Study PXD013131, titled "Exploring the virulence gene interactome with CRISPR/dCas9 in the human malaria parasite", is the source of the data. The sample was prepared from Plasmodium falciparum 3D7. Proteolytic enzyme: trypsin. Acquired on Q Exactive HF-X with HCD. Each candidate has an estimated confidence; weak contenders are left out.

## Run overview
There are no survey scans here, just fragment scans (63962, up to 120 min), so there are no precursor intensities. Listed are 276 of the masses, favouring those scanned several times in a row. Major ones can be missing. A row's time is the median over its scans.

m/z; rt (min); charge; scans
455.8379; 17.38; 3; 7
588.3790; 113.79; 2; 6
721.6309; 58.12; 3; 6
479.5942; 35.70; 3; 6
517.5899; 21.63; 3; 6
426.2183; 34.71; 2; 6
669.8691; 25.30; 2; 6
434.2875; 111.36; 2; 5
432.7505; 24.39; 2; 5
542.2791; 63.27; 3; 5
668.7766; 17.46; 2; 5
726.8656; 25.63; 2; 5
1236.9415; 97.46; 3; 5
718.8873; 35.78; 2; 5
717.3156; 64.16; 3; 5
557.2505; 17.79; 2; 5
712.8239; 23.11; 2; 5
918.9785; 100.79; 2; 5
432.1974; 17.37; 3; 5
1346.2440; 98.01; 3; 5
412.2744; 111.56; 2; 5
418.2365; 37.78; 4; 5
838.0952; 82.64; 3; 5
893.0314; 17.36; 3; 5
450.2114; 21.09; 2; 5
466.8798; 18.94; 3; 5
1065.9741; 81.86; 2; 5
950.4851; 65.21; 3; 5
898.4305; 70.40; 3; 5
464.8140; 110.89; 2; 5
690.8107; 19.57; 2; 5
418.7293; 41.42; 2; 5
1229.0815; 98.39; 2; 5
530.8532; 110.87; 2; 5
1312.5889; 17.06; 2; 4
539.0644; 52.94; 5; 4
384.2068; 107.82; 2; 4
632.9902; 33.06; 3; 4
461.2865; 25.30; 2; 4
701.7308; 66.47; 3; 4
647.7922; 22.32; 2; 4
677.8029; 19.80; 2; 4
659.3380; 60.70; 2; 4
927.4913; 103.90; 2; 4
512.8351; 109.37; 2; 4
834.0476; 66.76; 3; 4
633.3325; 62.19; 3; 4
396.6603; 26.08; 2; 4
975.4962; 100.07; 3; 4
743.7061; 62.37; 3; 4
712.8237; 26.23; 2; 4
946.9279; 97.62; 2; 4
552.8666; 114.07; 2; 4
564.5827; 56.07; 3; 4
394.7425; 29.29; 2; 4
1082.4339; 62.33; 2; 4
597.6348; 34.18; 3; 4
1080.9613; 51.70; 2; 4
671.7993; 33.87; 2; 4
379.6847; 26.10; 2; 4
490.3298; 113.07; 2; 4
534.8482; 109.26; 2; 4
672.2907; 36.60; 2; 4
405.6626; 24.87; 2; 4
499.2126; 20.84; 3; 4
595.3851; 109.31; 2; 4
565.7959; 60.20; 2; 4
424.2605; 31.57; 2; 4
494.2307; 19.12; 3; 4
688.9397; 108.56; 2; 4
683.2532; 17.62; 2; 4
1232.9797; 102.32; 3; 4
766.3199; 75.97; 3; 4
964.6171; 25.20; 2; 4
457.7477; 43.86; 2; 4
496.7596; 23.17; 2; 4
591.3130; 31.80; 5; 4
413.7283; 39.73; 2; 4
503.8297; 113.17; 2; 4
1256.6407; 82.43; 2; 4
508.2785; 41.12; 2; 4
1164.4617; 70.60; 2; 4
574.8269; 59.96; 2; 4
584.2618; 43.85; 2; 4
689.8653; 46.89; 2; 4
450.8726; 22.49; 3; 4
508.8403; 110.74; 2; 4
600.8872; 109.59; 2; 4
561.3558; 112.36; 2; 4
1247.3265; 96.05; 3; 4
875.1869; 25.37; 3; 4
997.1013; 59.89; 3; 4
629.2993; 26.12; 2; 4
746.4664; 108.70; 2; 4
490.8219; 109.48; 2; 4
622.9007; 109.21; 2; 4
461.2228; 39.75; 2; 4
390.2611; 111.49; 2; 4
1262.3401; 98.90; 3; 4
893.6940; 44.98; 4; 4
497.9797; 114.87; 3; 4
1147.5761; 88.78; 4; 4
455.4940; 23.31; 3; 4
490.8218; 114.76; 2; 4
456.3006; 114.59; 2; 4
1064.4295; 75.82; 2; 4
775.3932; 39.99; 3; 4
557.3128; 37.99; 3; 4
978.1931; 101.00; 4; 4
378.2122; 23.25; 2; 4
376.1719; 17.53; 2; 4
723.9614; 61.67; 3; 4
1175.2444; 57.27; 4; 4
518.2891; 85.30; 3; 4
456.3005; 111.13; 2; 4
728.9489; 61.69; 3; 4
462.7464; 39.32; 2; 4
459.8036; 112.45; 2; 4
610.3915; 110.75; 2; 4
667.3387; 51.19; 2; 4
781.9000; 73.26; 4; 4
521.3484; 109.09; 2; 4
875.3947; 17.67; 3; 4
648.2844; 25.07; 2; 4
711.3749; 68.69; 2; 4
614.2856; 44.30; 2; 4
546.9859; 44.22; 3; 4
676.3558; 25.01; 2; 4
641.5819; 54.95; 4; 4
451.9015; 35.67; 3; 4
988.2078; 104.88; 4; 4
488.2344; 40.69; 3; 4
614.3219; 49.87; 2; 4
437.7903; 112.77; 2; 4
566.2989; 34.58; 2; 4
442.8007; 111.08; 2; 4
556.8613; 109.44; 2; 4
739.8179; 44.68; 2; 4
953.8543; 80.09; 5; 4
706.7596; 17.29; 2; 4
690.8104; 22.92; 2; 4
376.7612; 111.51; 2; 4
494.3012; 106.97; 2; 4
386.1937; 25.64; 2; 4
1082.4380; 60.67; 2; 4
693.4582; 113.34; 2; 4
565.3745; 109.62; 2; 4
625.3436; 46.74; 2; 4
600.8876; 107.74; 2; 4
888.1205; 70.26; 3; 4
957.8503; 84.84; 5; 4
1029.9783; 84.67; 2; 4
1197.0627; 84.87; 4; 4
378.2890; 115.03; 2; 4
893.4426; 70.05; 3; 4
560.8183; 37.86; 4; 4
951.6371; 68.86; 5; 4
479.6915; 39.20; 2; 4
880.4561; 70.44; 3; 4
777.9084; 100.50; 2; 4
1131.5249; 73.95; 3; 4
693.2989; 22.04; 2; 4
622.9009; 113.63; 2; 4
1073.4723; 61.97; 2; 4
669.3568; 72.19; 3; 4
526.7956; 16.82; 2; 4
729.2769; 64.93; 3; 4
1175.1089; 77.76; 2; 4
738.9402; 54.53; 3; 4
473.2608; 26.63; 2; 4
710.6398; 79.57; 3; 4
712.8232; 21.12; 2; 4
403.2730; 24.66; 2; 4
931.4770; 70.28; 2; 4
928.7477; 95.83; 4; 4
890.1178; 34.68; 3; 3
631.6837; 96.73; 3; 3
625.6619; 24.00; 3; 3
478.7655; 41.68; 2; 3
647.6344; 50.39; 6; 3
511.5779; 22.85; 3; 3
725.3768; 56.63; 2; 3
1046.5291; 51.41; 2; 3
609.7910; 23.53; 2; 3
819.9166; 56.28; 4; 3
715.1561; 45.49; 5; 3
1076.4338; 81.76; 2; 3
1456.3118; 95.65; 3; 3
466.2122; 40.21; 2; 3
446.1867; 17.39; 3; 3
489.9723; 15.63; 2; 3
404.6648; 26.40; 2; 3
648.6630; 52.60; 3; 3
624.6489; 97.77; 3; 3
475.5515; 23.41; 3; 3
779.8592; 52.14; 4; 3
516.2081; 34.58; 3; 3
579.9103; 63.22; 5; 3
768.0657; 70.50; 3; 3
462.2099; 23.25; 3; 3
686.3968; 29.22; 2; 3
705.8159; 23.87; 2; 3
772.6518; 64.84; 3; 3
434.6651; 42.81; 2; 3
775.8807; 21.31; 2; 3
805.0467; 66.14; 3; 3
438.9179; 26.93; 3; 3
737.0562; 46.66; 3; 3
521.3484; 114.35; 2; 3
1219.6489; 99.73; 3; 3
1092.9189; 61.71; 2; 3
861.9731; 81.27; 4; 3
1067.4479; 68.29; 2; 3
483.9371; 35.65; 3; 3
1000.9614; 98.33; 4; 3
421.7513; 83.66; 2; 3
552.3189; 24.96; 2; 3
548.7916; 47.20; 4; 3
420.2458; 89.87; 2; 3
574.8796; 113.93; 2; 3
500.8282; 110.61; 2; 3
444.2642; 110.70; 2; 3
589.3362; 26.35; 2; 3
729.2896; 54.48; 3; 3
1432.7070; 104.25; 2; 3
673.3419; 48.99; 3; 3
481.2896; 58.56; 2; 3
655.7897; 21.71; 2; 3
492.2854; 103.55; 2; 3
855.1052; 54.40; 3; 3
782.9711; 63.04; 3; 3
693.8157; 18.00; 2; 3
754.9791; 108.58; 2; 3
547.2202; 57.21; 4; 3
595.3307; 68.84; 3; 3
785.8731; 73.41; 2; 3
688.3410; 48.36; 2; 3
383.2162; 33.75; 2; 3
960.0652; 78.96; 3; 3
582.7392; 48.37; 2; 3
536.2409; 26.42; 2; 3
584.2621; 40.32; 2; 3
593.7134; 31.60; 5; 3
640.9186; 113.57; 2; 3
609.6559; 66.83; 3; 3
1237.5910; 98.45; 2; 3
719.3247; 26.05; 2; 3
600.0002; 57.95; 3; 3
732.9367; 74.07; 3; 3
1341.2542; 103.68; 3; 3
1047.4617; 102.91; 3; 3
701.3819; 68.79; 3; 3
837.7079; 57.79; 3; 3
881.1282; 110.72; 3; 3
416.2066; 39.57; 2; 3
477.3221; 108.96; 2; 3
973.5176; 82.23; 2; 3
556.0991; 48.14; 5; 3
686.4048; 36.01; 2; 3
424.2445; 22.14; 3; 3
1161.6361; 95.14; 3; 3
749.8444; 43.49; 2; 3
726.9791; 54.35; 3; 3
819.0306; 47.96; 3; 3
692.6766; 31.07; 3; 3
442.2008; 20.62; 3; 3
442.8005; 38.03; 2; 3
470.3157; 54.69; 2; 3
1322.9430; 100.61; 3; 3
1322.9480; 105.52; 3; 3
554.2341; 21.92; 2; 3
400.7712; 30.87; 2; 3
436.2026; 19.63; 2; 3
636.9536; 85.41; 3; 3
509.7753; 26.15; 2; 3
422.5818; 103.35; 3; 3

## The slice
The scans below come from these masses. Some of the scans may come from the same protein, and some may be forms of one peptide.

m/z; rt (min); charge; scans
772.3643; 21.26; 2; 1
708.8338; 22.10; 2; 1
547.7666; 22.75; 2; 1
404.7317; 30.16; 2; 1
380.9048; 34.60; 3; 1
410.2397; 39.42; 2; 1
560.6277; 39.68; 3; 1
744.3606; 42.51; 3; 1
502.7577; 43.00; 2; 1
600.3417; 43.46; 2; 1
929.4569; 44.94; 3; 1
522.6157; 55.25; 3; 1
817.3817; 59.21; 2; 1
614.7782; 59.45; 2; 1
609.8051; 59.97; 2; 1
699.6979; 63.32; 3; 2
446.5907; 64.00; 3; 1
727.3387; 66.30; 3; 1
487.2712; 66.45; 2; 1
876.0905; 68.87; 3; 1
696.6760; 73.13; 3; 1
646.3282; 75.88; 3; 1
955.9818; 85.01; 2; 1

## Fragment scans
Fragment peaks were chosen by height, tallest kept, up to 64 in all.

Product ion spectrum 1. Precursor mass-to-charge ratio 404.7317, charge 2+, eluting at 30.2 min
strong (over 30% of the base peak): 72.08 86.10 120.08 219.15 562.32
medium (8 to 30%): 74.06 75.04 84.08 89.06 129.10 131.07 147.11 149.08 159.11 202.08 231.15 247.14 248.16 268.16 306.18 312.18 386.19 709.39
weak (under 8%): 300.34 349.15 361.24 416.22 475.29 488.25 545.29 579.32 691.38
Sequence: VFSNLTK - 99%
Source protein: SNF2 helicase, putative (PF3D7_0624600, C6KT82)
Labelled peaks: y1 +K at 147.11; y2 +T at 248.16; y3 +L at 361.24; y4 +N at 475.29; y5 +S at 562.32; y6 +F at 709.39; b2 +VF at 247.14; y1-H2O at 129.10; y6-H2O at 691.38; a2 at 219.15; a3 at 306.18; int SN at 202.08; int FSN at 349.15; int SNLT at 416.22; V immonium at 72.08; T immonium at 74.06; K-NH3 immonium at 84.08; L/I immonium at 86.10; F immonium at 120.08

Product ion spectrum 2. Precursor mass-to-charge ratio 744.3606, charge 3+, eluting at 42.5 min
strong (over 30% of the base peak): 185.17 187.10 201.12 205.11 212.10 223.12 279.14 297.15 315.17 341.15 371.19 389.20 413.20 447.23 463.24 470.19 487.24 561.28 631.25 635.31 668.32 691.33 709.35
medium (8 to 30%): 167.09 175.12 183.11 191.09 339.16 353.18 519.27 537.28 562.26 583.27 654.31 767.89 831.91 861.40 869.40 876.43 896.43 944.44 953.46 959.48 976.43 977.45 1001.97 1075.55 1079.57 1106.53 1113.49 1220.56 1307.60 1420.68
Sequence: LDPNEEILSNETEEKNTQK - 99%
Source protein: Protein GCN20 (PF3D7_1121700, Q8IIE9)
Labelled peaks: y7 at 876.43; y9 +ET at 1106.53; y10 +N at 1220.56; y11 +S at 1307.60; y11 2+ at 654.31; y12 +L at 1420.68; y14 2+ +EI at 831.91; y15 2+ +E at 896.43; y16 2+ +N at 953.46; y17 2+ +P at 1001.97; y17 3+ at 668.32; y8-H2O at 959.48; y16-H2O 2+ at 944.44; a2 at 201.12

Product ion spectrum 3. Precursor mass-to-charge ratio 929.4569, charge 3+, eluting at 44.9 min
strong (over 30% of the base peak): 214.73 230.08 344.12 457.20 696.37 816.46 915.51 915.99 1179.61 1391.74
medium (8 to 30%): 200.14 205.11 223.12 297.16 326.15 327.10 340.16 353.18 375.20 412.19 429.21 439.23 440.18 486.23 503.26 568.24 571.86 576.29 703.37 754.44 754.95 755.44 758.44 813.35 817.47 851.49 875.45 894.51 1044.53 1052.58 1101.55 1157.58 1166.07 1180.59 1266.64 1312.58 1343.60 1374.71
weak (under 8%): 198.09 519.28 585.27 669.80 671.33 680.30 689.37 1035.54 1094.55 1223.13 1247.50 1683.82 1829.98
Sequence: NDNIQNGSNPNNIPNQHVLSIQNNK - 99%
Source protein: Protein GCN20 (PF3D7_1121700, Q8IIE9)
Labelled peaks: y3 +NNK at 375.20; y4 +Q at 503.26; y6 +SI at 703.37; y7 +L at 816.46; y9 +HV at 1052.58; y12 +PNQ at 1391.74; y12 2+ at 696.37; y16 at 1829.98; y19 2+ +GSN at 1044.53; y20 2+ +N at 1101.55; b2 +ND at 230.08; b3 +N at 344.12; b4 +I at 457.20; b5 +Q at 585.27; y4-NH3 at 486.23; y9-NH3 at 1035.54; y12-NH3 at 1374.71; b3-NH3 at 327.10; b4-NH3 at 440.18; b5-NH3 at 568.24; a4 at 429.21; int NPN at 326.15; int PNQ at 340.16; int PNNI at 439.23; int PNQHV at 576.29; int PNQHVL at 689.37

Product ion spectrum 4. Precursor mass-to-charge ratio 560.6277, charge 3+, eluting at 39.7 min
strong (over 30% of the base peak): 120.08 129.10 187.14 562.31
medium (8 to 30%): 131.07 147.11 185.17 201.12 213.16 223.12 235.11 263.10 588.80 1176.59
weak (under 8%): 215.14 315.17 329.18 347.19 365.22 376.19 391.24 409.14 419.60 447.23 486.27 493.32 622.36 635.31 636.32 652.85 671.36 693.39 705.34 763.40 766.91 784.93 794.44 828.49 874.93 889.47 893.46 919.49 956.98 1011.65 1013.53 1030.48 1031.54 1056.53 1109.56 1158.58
Sequence: FDLKPTSQKEDMLK - 99%
Source protein: SNF2 helicase, putative (PF3D7_0624600, C6KT82)
Labelled peaks: y1 +K at 147.11; y3 +ML at 391.24; y5 +ED at 635.31; y6 +K at 763.40; y10 at 1176.59; y10 2+ at 588.80; y11 2+ +K at 652.85; y13 2+ +DL at 766.91; b2 +FD at 263.10; b3 +L at 376.19; y1-H2O at 129.10; y10-H2O at 1158.58; b4-H2O at 486.27; b11-H2O 2+ at 636.32; a2 at 235.11; F immonium at 120.08

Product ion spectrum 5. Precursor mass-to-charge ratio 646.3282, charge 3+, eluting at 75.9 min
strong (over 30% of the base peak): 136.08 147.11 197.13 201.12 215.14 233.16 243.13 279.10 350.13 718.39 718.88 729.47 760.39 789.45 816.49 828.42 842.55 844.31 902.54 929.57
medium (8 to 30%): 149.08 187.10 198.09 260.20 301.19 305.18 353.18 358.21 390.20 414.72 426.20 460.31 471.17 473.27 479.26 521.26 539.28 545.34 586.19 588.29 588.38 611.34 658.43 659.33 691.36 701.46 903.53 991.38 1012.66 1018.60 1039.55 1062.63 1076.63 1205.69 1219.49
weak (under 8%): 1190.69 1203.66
Sequence: QNMDDKEFLDLQSIIK - 99%
Source protein: RNA (Uracil-5-)methyltransferase, putative (PF3D7_1133800, Q8II27)
Labelled peaks: y1 +K at 147.11; y2 +I at 260.20; y4 +SI at 460.31; y5 +Q at 588.38; y6 +L at 701.46; y7 +D at 816.49; y8 +L at 929.57; y10 +EF at 1205.69; b4-H2O at 471.17; b5-H2O at 586.19; b7-NH3 at 844.31; b8-NH3 at 991.38; b10-NH3 at 1219.49; int EFL at 390.20

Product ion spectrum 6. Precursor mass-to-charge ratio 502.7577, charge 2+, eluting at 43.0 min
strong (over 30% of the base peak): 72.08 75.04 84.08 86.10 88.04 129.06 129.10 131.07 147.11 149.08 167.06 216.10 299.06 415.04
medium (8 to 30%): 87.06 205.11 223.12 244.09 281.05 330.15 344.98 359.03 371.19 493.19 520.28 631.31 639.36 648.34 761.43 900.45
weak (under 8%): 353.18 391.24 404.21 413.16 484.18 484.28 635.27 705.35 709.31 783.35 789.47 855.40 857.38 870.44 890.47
Sequence: NEIQEIMK - 99%
Source protein: SNF2 helicase, putative (PF3D7_0624600, C6KT82)
Labelled peaks: y1 +K at 147.11; y3 +IM at 391.24; y4 +E at 520.28; y5 +Q at 648.34; y6 +I at 761.43; y7 +E at 890.47; b2 +NE at 244.09; y1-H2O at 129.10; y5-NH3 at 631.31; a1 at 87.06; a2 at 216.10; int EIQ-H2O at 353.18; int EIQ at 371.19; int IQEI at 484.28; K-NH3 immonium at 84.08; L/I immonium at 86.10

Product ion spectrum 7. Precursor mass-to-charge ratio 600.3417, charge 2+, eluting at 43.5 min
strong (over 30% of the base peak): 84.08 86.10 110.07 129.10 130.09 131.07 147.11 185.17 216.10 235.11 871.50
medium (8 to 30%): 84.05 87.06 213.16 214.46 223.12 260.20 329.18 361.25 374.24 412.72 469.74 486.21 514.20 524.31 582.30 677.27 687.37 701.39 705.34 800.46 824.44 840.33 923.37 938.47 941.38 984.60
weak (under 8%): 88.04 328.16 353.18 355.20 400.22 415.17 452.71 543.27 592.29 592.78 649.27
Sequence: TNIAVNNVLNK - 95%
Source protein: Uncharacterized protein (PF3D7_0824800, Q8IB82)
Labelled peaks: y1 +K at 147.11; y3 +LN at 374.24; y6 +NNV at 701.39; y7 +V at 800.46; y8 +A at 871.50; y9 +I at 984.60; b2 +TN at 216.10; b3 +I at 329.18; b4 +A at 400.22; y1-H2O at 129.10; y1-NH3 at 130.09; int VL-CO at 185.17; int VL at 213.16; int VNN at 328.16; K-NH3 immonium at 84.08; L/I immonium at 86.10; N immonium at 87.06

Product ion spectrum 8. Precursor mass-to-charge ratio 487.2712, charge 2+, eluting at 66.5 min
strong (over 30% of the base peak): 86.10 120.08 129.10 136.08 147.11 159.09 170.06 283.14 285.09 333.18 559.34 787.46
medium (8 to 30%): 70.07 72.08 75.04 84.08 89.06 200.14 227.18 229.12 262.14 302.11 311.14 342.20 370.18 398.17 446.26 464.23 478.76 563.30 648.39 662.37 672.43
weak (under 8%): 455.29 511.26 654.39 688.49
Sequence: WDILIADK - 99%
Source protein: SNF2 helicase, putative (PF3D7_0624600, C6KT82)
Labelled peaks: y1 +K at 147.11; y2 +D at 262.14; y3 +A at 333.18; y4 +I at 446.26; y5 +L at 559.34; y6 +I at 672.43; y7 +D at 787.46; b2 +WD at 302.11; y1-H2O at 129.10; prec-NH3 2+ at 478.76; int IL at 227.18; int DI at 229.12; int DIL at 342.20; int DILI at 455.29; K-NH3 immonium at 84.08; L/I immonium at 86.10; W immonium at 159.09

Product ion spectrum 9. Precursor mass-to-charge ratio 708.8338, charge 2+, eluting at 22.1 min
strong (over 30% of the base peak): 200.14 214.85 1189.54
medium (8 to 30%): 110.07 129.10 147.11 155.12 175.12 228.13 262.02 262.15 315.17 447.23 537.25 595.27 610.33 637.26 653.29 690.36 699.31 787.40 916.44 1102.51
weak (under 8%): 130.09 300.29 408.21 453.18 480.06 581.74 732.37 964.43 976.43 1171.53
Sequence: NISGEEHIESSSK - 99%
Source protein: SNF2 helicase, putative (PF3D7_0624600, C6KT82)
Labelled peaks: y1 +K at 147.11; y4 +SSS at 408.21; y5 +E at 537.25; y7 +HI at 787.40; y8 +E at 916.44; y10 +GE at 1102.51; y11 +S at 1189.54; y11 2+ at 595.27; b2 +NI at 228.13; b3 +S at 315.17; y1-H2O at 129.10; y1-NH3 at 130.09; y11-H2O at 1171.53; a2 at 200.14; H immonium at 110.07

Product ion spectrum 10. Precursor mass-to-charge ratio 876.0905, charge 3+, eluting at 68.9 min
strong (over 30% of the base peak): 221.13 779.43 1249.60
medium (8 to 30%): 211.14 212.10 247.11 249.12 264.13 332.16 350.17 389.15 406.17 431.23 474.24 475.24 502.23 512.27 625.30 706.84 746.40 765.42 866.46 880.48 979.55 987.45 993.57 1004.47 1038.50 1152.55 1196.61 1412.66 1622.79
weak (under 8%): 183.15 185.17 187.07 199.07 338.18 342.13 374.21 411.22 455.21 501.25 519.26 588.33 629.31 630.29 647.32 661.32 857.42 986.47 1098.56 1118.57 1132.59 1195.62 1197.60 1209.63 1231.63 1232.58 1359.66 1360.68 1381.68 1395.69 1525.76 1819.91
Sequence: QYNIQIDEPLYPNYEGTIHYR - 99%
Source protein: RNA (Uracil-5-)methyltransferase, putative (PF3D7_1133800, Q8II27)
Labelled peaks: y2 +YR at 338.18; y3 +H at 475.24; y4 +I at 588.33; y6 +GT at 746.40; y8 +YE at 1038.50; y9 +N at 1152.55; y10 +P at 1249.60; y10 2+ at 625.30; y11 +Y at 1412.66; y11 2+ at 706.84; y12 +L at 1525.76; y13 +P at 1622.79; b3 +QYN at 406.17; b4 +I at 519.26; b5 +Q at 647.32; b8 +IDE at 1004.47; y10-NH3 at 1232.58; b3-NH3 at 389.15; b4-H2O at 501.25; b4-NH3 at 502.23; b5-H2O at 629.31; b5-NH3 at 630.29; b7-H2O at 857.42; b8-H2O at 986.47; b8-NH3 at 987.45; b10-H2O at 1196.61; b10-NH3 at 1197.60; b11-H2O at 1359.66; a2 at 264.13; int PL-CO at 183.15; int EG at 187.07; int PL at 211.14; int PN at 212.10; int DEP at 342.13; int PLY at 374.21; int IDEP at 455.21

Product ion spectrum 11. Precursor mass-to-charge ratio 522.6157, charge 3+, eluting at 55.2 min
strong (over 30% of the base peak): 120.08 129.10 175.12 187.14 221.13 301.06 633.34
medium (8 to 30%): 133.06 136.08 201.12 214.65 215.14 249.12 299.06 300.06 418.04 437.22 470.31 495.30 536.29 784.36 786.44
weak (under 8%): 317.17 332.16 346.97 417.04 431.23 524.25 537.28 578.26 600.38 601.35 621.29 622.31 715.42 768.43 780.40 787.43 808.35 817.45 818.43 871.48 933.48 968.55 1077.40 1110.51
Sequence: TIIKESNFPVFDR - 99%
Source protein: RNA (Uracil-5-)methyltransferase, putative (PF3D7_1133800, Q8II27)
Labelled peaks: y1 +R at 175.12; y3 +FD at 437.22; y4 +V at 536.29; y5 +P at 633.34; y5 2+ at 317.17; y6 +F at 780.40; y9 +ESN at 1110.51; b2 +TI at 215.14; b7 at 786.44; b7-H2O at 768.43; a2 at 187.14; F immonium at 120.08

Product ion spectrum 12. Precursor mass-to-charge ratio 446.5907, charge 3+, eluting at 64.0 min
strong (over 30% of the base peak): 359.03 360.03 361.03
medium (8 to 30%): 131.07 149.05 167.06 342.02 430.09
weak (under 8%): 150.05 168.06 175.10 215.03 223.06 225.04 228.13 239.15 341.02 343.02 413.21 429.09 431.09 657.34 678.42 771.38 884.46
Sequence: LNLLINPFHEK - 90%
Source protein: SNF2 helicase, putative (PF3D7_0624600, C6KT82)
Labelled peaks: y3 +HEK at 413.21; y5 +PF at 657.34; y6 +N at 771.38; y7 +I at 884.46; b2 +LN at 228.13

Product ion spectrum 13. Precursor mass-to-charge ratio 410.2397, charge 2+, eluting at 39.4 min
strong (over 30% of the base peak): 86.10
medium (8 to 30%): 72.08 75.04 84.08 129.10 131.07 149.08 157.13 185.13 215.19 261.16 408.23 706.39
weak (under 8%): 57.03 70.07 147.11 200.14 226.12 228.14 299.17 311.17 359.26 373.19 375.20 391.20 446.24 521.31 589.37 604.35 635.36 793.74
Sequence: IANIFNK - 99%
Source protein: Protein GCN20 (PF3D7_1121700, Q8IIE9)
Labelled peaks: y1 +K at 147.11; y2 +N at 261.16; y3 +F at 408.23; y4 +I at 521.31; y5 +N at 635.36; y6 +A at 706.39; b2 +IA at 185.13; b3 +N at 299.17; y1-H2O at 129.10; y3-NH3 at 391.20; a2 at 157.13; int NI-CO at 200.14; int NI at 228.14; int NIF at 375.20; int ANIF at 446.24; K-NH3 immonium at 84.08; L/I immonium at 86.10

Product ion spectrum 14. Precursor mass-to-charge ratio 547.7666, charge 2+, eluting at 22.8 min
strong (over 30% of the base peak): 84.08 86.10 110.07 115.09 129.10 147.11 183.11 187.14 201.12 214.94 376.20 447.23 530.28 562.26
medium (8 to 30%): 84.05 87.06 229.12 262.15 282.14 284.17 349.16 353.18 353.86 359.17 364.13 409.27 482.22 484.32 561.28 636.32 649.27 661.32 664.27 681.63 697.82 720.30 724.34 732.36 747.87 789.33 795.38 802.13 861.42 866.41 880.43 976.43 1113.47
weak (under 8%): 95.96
Sequence: EVAAYNYHK - 99%
Source protein: SNF2 helicase, putative (PF3D7_0624600, C6KT82)
Labelled peaks: y1 +K at 147.11; y2 +H at 284.17; y3 +Y at 447.23; y4 +N at 561.28; y5 +Y at 724.34; y6 +A at 795.38; y7 +A at 866.41; b2 +EV at 229.12; y1-H2O at 129.10; b3-H2O at 282.14; b4-H2O at 353.18; a2 at 201.12; E-H2O immonium at 84.05; K-NH3 immonium at 84.08; N immonium at 87.06; H immonium at 110.07

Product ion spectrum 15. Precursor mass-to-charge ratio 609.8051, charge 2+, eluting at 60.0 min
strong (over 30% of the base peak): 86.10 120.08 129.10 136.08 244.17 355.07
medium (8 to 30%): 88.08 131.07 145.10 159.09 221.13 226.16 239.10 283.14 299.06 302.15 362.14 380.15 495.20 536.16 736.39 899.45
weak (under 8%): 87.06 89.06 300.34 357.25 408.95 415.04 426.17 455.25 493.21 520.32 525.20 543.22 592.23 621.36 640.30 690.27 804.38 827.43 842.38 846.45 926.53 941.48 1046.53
Sequence: ATFYDTYIPK - 99%
Source protein: RNA (Uracil-5-)methyltransferase, putative (PF3D7_1133800, Q8II27)
Labelled peaks: y2 +PK at 244.17; y3 +I at 357.25; y4 +Y at 520.32; y5 +T at 621.36; y6 +D at 736.39; y7 +Y at 899.45; y8 +F at 1046.53; y1-H2O at 129.10; y2-H2O at 226.16; b3-H2O at 302.15; a2 at 145.10; int YDT-H2O at 362.14; int YDT at 380.15; int FYD at 426.17; L/I immonium at 86.10; F immonium at 120.08; Y immonium at 136.08

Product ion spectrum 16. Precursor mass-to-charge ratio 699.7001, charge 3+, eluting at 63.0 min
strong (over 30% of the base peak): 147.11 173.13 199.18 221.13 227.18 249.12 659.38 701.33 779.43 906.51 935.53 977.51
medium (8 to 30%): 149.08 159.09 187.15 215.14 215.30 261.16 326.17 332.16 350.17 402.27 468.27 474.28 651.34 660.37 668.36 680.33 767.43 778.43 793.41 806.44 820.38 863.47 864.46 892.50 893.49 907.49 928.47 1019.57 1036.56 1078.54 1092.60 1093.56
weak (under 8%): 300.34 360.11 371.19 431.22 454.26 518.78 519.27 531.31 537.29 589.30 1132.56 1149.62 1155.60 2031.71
Sequence: LKDDEFEKSIIQNYLNK - 75%
Source protein: SNF2 helicase, putative (PF3D7_0624600, C6KT82), if the peptide is right
Labelled peaks: y1 +K at 147.11; y2 +N at 261.16; y4 +YL at 537.29; y5 +N at 651.34; y5 2+ at 326.17; y7 +IQ at 892.50; y9 +SI at 1092.60; y15 2+ at 928.47
Probably mixed in: LLITHEAQLTNGFGAEIAAK/3 at m/z 699.72, with b2 at 227.18; y4 at 402.27; y5 at 531.31; y7 at 659.38; y8 at 806.44

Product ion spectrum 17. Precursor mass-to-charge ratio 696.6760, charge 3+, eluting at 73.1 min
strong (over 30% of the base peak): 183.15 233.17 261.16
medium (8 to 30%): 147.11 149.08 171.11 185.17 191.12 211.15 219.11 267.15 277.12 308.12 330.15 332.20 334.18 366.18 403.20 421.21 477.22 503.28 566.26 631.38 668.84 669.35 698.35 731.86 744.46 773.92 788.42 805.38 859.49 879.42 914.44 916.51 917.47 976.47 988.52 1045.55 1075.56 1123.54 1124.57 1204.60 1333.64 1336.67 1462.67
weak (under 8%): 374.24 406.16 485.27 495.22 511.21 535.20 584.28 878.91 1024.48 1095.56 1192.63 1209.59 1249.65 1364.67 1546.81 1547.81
Sequence: LFAFFEEESEDIKEQVK - 99%
Source protein: SNF2 helicase, putative (PF3D7_0624600, C6KT82)
Labelled peaks: y1 +K at 147.11; y3 +QV at 374.24; y4 +E at 503.28; y5 +K at 631.38; y6 +I at 744.46; y7 +D at 859.49; y8 +E at 988.52; y9 +S at 1075.56; y10 +E at 1204.60; y11 +E at 1333.64; y12 +E at 1462.67; y12 2+ at 731.86; y13 2+ +F at 805.38; y14 2+ +F at 878.91; y15 2+ +A at 914.44; b2 +LF at 261.16; b3 +A at 332.20; y4-H2O at 485.27; a2 at 233.17; int FA-CO at 191.12; int FA at 219.11; int FE at 277.12; int FAF at 366.18; int FEE at 406.16; int AFFE at 495.22; int FEEE at 535.20

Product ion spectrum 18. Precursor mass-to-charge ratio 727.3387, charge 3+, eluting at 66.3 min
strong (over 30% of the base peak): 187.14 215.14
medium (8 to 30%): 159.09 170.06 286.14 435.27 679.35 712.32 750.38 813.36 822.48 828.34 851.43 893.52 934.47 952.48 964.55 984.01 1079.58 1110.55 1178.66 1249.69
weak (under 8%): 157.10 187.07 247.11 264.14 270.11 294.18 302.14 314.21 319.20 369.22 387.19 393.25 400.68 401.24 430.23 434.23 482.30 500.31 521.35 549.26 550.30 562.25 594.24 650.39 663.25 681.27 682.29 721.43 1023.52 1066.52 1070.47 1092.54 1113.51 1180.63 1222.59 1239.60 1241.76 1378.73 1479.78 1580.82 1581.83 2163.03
Sequence: NNHNNSFLESATTAEDFLR - 99%
Source protein: SNF2 helicase, putative (PF3D7_0624600, C6KT82)
Labelled peaks: y3 +FLR at 435.27; y4 +D at 550.30; y5 +E at 679.35; y6 +A at 750.38; y7 +T at 851.43; y8 +T at 952.48; y9 +A at 1023.52; y10 +S at 1110.55; y11 +E at 1239.60; b5 at 594.24; b6 +S at 681.27; b7 +F at 828.34; b9 +LE at 1070.47; y8-H2O at 934.47; y10-H2O at 1092.54; int TAE at 302.14

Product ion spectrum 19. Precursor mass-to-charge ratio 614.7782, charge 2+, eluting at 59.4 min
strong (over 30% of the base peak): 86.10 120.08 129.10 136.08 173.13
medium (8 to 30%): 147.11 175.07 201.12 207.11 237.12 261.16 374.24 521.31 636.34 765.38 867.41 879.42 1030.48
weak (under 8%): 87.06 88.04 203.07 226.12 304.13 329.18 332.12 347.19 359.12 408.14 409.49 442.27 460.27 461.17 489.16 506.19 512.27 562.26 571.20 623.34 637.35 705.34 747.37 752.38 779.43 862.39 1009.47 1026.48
Sequence: DSFNEDFLNK - 99%
Source protein: SNF2 helicase, putative (PF3D7_0624600, C6KT82)
Labelled peaks: y1 +K at 147.11; y2 +N at 261.16; y3 +L at 374.24; y4 +F at 521.31; y5 +D at 636.34; y6 +E at 765.38; y7 +N at 879.42; y8 +F at 1026.48; b2 +DS at 203.07; y1-H2O at 129.10; y6-H2O at 747.37; y7-NH3 at 862.39; b3-H2O at 332.12; a1 at 88.04; a2 at 175.07; int NED at 359.12; int FNED at 506.19; L/I immonium at 86.10; N immonium at 87.06; F immonium at 120.08

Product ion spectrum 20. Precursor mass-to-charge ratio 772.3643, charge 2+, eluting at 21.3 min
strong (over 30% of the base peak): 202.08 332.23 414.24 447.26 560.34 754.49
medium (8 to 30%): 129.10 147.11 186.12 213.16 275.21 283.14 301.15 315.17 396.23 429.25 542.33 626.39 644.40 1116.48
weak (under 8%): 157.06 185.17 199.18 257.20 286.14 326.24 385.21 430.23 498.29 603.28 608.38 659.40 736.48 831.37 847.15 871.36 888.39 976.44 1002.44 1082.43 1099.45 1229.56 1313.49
Sequence: SNLINNGNNNNNNK - 99%
Source protein: SNF2 helicase, putative (PF3D7_0624600, C6KT82)
Labelled peaks: y1 +K at 147.11; y5 at 603.28; y7 +NN at 831.37; y8 +G at 888.39; y9 +N at 1002.44; y10 +N at 1116.48; y11 +I at 1229.56; b2 +SN at 202.08; b3 +L at 315.17; y1-H2O at 129.10; y8-NH3 at 871.36; y10-NH3 at 1099.45

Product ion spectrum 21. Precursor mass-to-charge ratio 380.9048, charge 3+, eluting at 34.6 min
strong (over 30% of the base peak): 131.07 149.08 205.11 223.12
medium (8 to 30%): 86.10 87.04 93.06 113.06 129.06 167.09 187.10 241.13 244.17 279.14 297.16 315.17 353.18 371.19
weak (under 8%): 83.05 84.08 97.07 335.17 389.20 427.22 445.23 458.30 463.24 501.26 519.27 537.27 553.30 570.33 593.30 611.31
Sequence: LKEQAITLPK - 90%
Source protein: SNF2 helicase, putative (PF3D7_0624600, C6KT82)
Labelled peaks: y2 +PK at 244.17; y4 +TL at 458.30; b5 at 570.33; b5-NH3 at 553.30; K-NH3 immonium at 84.08; L/I immonium at 86.10

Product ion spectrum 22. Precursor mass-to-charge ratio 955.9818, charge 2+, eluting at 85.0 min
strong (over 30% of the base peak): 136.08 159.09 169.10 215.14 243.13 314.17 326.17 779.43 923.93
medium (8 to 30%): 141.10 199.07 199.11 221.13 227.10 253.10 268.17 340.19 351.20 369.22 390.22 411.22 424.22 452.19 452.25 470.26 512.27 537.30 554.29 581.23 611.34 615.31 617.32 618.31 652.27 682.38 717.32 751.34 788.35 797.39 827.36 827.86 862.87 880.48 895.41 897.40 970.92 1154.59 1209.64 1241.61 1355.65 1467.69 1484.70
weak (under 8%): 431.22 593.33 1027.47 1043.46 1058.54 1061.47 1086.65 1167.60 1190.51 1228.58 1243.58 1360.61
Sequence: IEALENSPLFMEIYNK - 99%
Source protein: SNF2 helicase, putative (PF3D7_0624600, C6KT82)
Labelled peaks: y3 +YNK at 424.22; y4 +I at 537.30; y6 +ME at 797.39; y9 +PLF at 1154.59; y10 +S at 1241.61; y11 +N at 1355.65; y12 +E at 1484.70; b2 +IE at 243.13; b3 +A at 314.17; y12-NH3 at 1467.69; b11-NH3 at 1228.58; a2 at 215.14; Y immonium at 136.08

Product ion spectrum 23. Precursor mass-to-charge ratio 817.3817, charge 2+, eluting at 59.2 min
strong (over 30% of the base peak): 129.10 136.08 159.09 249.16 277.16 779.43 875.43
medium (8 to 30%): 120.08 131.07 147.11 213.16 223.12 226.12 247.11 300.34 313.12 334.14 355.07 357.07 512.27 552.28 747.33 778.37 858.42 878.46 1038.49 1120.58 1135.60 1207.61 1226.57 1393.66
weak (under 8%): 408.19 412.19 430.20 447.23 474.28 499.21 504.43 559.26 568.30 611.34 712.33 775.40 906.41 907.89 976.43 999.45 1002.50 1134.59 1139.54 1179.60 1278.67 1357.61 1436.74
Sequence: YLMSTYPPESFGNK - 99%
Source protein: P1/s1 nuclease, putative (PF3D7_1412000, Q8ILX4)
Labelled peaks: y1 +K at 147.11; y5 at 552.28; y7 +PE at 778.37; y8 +P at 875.43; y9 +Y at 1038.49; y10 +T at 1139.54; y11 +S at 1226.57; y12 +M at 1357.61; b2 +YL at 277.16; b3 +M at 408.19; y1-H2O at 129.10; a2 at 249.16; F immonium at 120.08; Y immonium at 136.08

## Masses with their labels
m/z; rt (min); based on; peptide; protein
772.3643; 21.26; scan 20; SNLINNGNNNNNNK; SNF2 helicase, putative (C6KT82)
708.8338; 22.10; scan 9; NISGEEHIESSSK; SNF2 helicase, putative (C6KT82)
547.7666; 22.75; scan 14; EVAAYNYHK; SNF2 helicase, putative (C6KT82)
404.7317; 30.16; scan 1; VFSNLTK; SNF2 helicase, putative (C6KT82)
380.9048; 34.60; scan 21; LKEQAITLPK; SNF2 helicase, putative (C6KT82)
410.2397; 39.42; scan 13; IANIFNK; Protein GCN20 (Q8IIE9)
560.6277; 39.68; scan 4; FDLKPTSQKEDMLK; SNF2 helicase, putative (C6KT82)
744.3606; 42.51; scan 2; LDPNEEILSNETEEKNTQK; Protein GCN20 (Q8IIE9)
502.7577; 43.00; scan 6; NEIQEIMK; SNF2 helicase, putative (C6KT82)
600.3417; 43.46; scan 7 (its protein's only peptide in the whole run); TNIAVNNVLNK; Uncharacterized protein (Q8IB82) (rests on one peptide)
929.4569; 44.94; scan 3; NDNIQNGSNPNNIPNQHVLSIQNNK; Protein GCN20 (Q8IIE9)
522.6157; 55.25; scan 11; TIIKESNFPVFDR; RNA (Uracil-5-)methyltransferase, putative (Q8II27)
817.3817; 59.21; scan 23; YLMSTYPPESFGNK; P1/s1 nuclease, putative (Q8ILX4)
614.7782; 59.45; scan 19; DSFNEDFLNK; SNF2 helicase, putative (C6KT82)
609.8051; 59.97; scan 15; ATFYDTYIPK; RNA (Uracil-5-)methyltransferase, putative (Q8II27)
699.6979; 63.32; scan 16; LKDDEFEKSIIQNYLNK (uncertain); SNF2 helicase, putative (C6KT82), if the peptide is right
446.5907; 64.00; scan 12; LNLLINPFHEK; SNF2 helicase, putative (C6KT82)
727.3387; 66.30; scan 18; NNHNNSFLESATTAEDFLR; SNF2 helicase, putative (C6KT82)
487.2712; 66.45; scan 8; WDILIADK; SNF2 helicase, putative (C6KT82)
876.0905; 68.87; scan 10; QYNIQIDEPLYPNYEGTIHYR; RNA (Uracil-5-)methyltransferase, putative (Q8II27)
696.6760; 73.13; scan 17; LFAFFEEESEDIKEQVK; SNF2 helicase, putative (C6KT82)
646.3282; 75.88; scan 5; QNMDDKEFLDLQSIIK; RNA (Uracil-5-)methyltransferase, putative (Q8II27)
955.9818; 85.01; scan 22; IEALENSPLFMEIYNK; SNF2 helicase, putative (C6KT82)

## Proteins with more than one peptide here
- Scans 1, 4, 6, 8, 9, 12, 14, 17, 18, 19, 20, 21 and 22: 13 peptides of SNF2 helicase, putative (PF3D7_0624600, C6KT82). These scans cover residues 205-212, 248-254, 611-620, 684-700, 708-720, 752-760, 781-796, 799-812, 2036-2043, 2192-2202, 2215-2224, 2234-2247 and 2290-2308 of its 2719 residues. Scan 16 may belong here too.
- Scans 2, 3 and 13: 3 peptides of Protein GCN20 (PF3D7_1121700, Q8IIE9). These scans cover residues 60-66, 70-94 and 297-315 of its 815 residues.
- Scans 5, 10, 11 and 15: 4 peptides of RNA (Uracil-5-)methyltransferase, putative (PF3D7_1133800, Q8II27). These scans cover residues 137-146, 301-316, 434-454 and 556-568 of its 857 residues.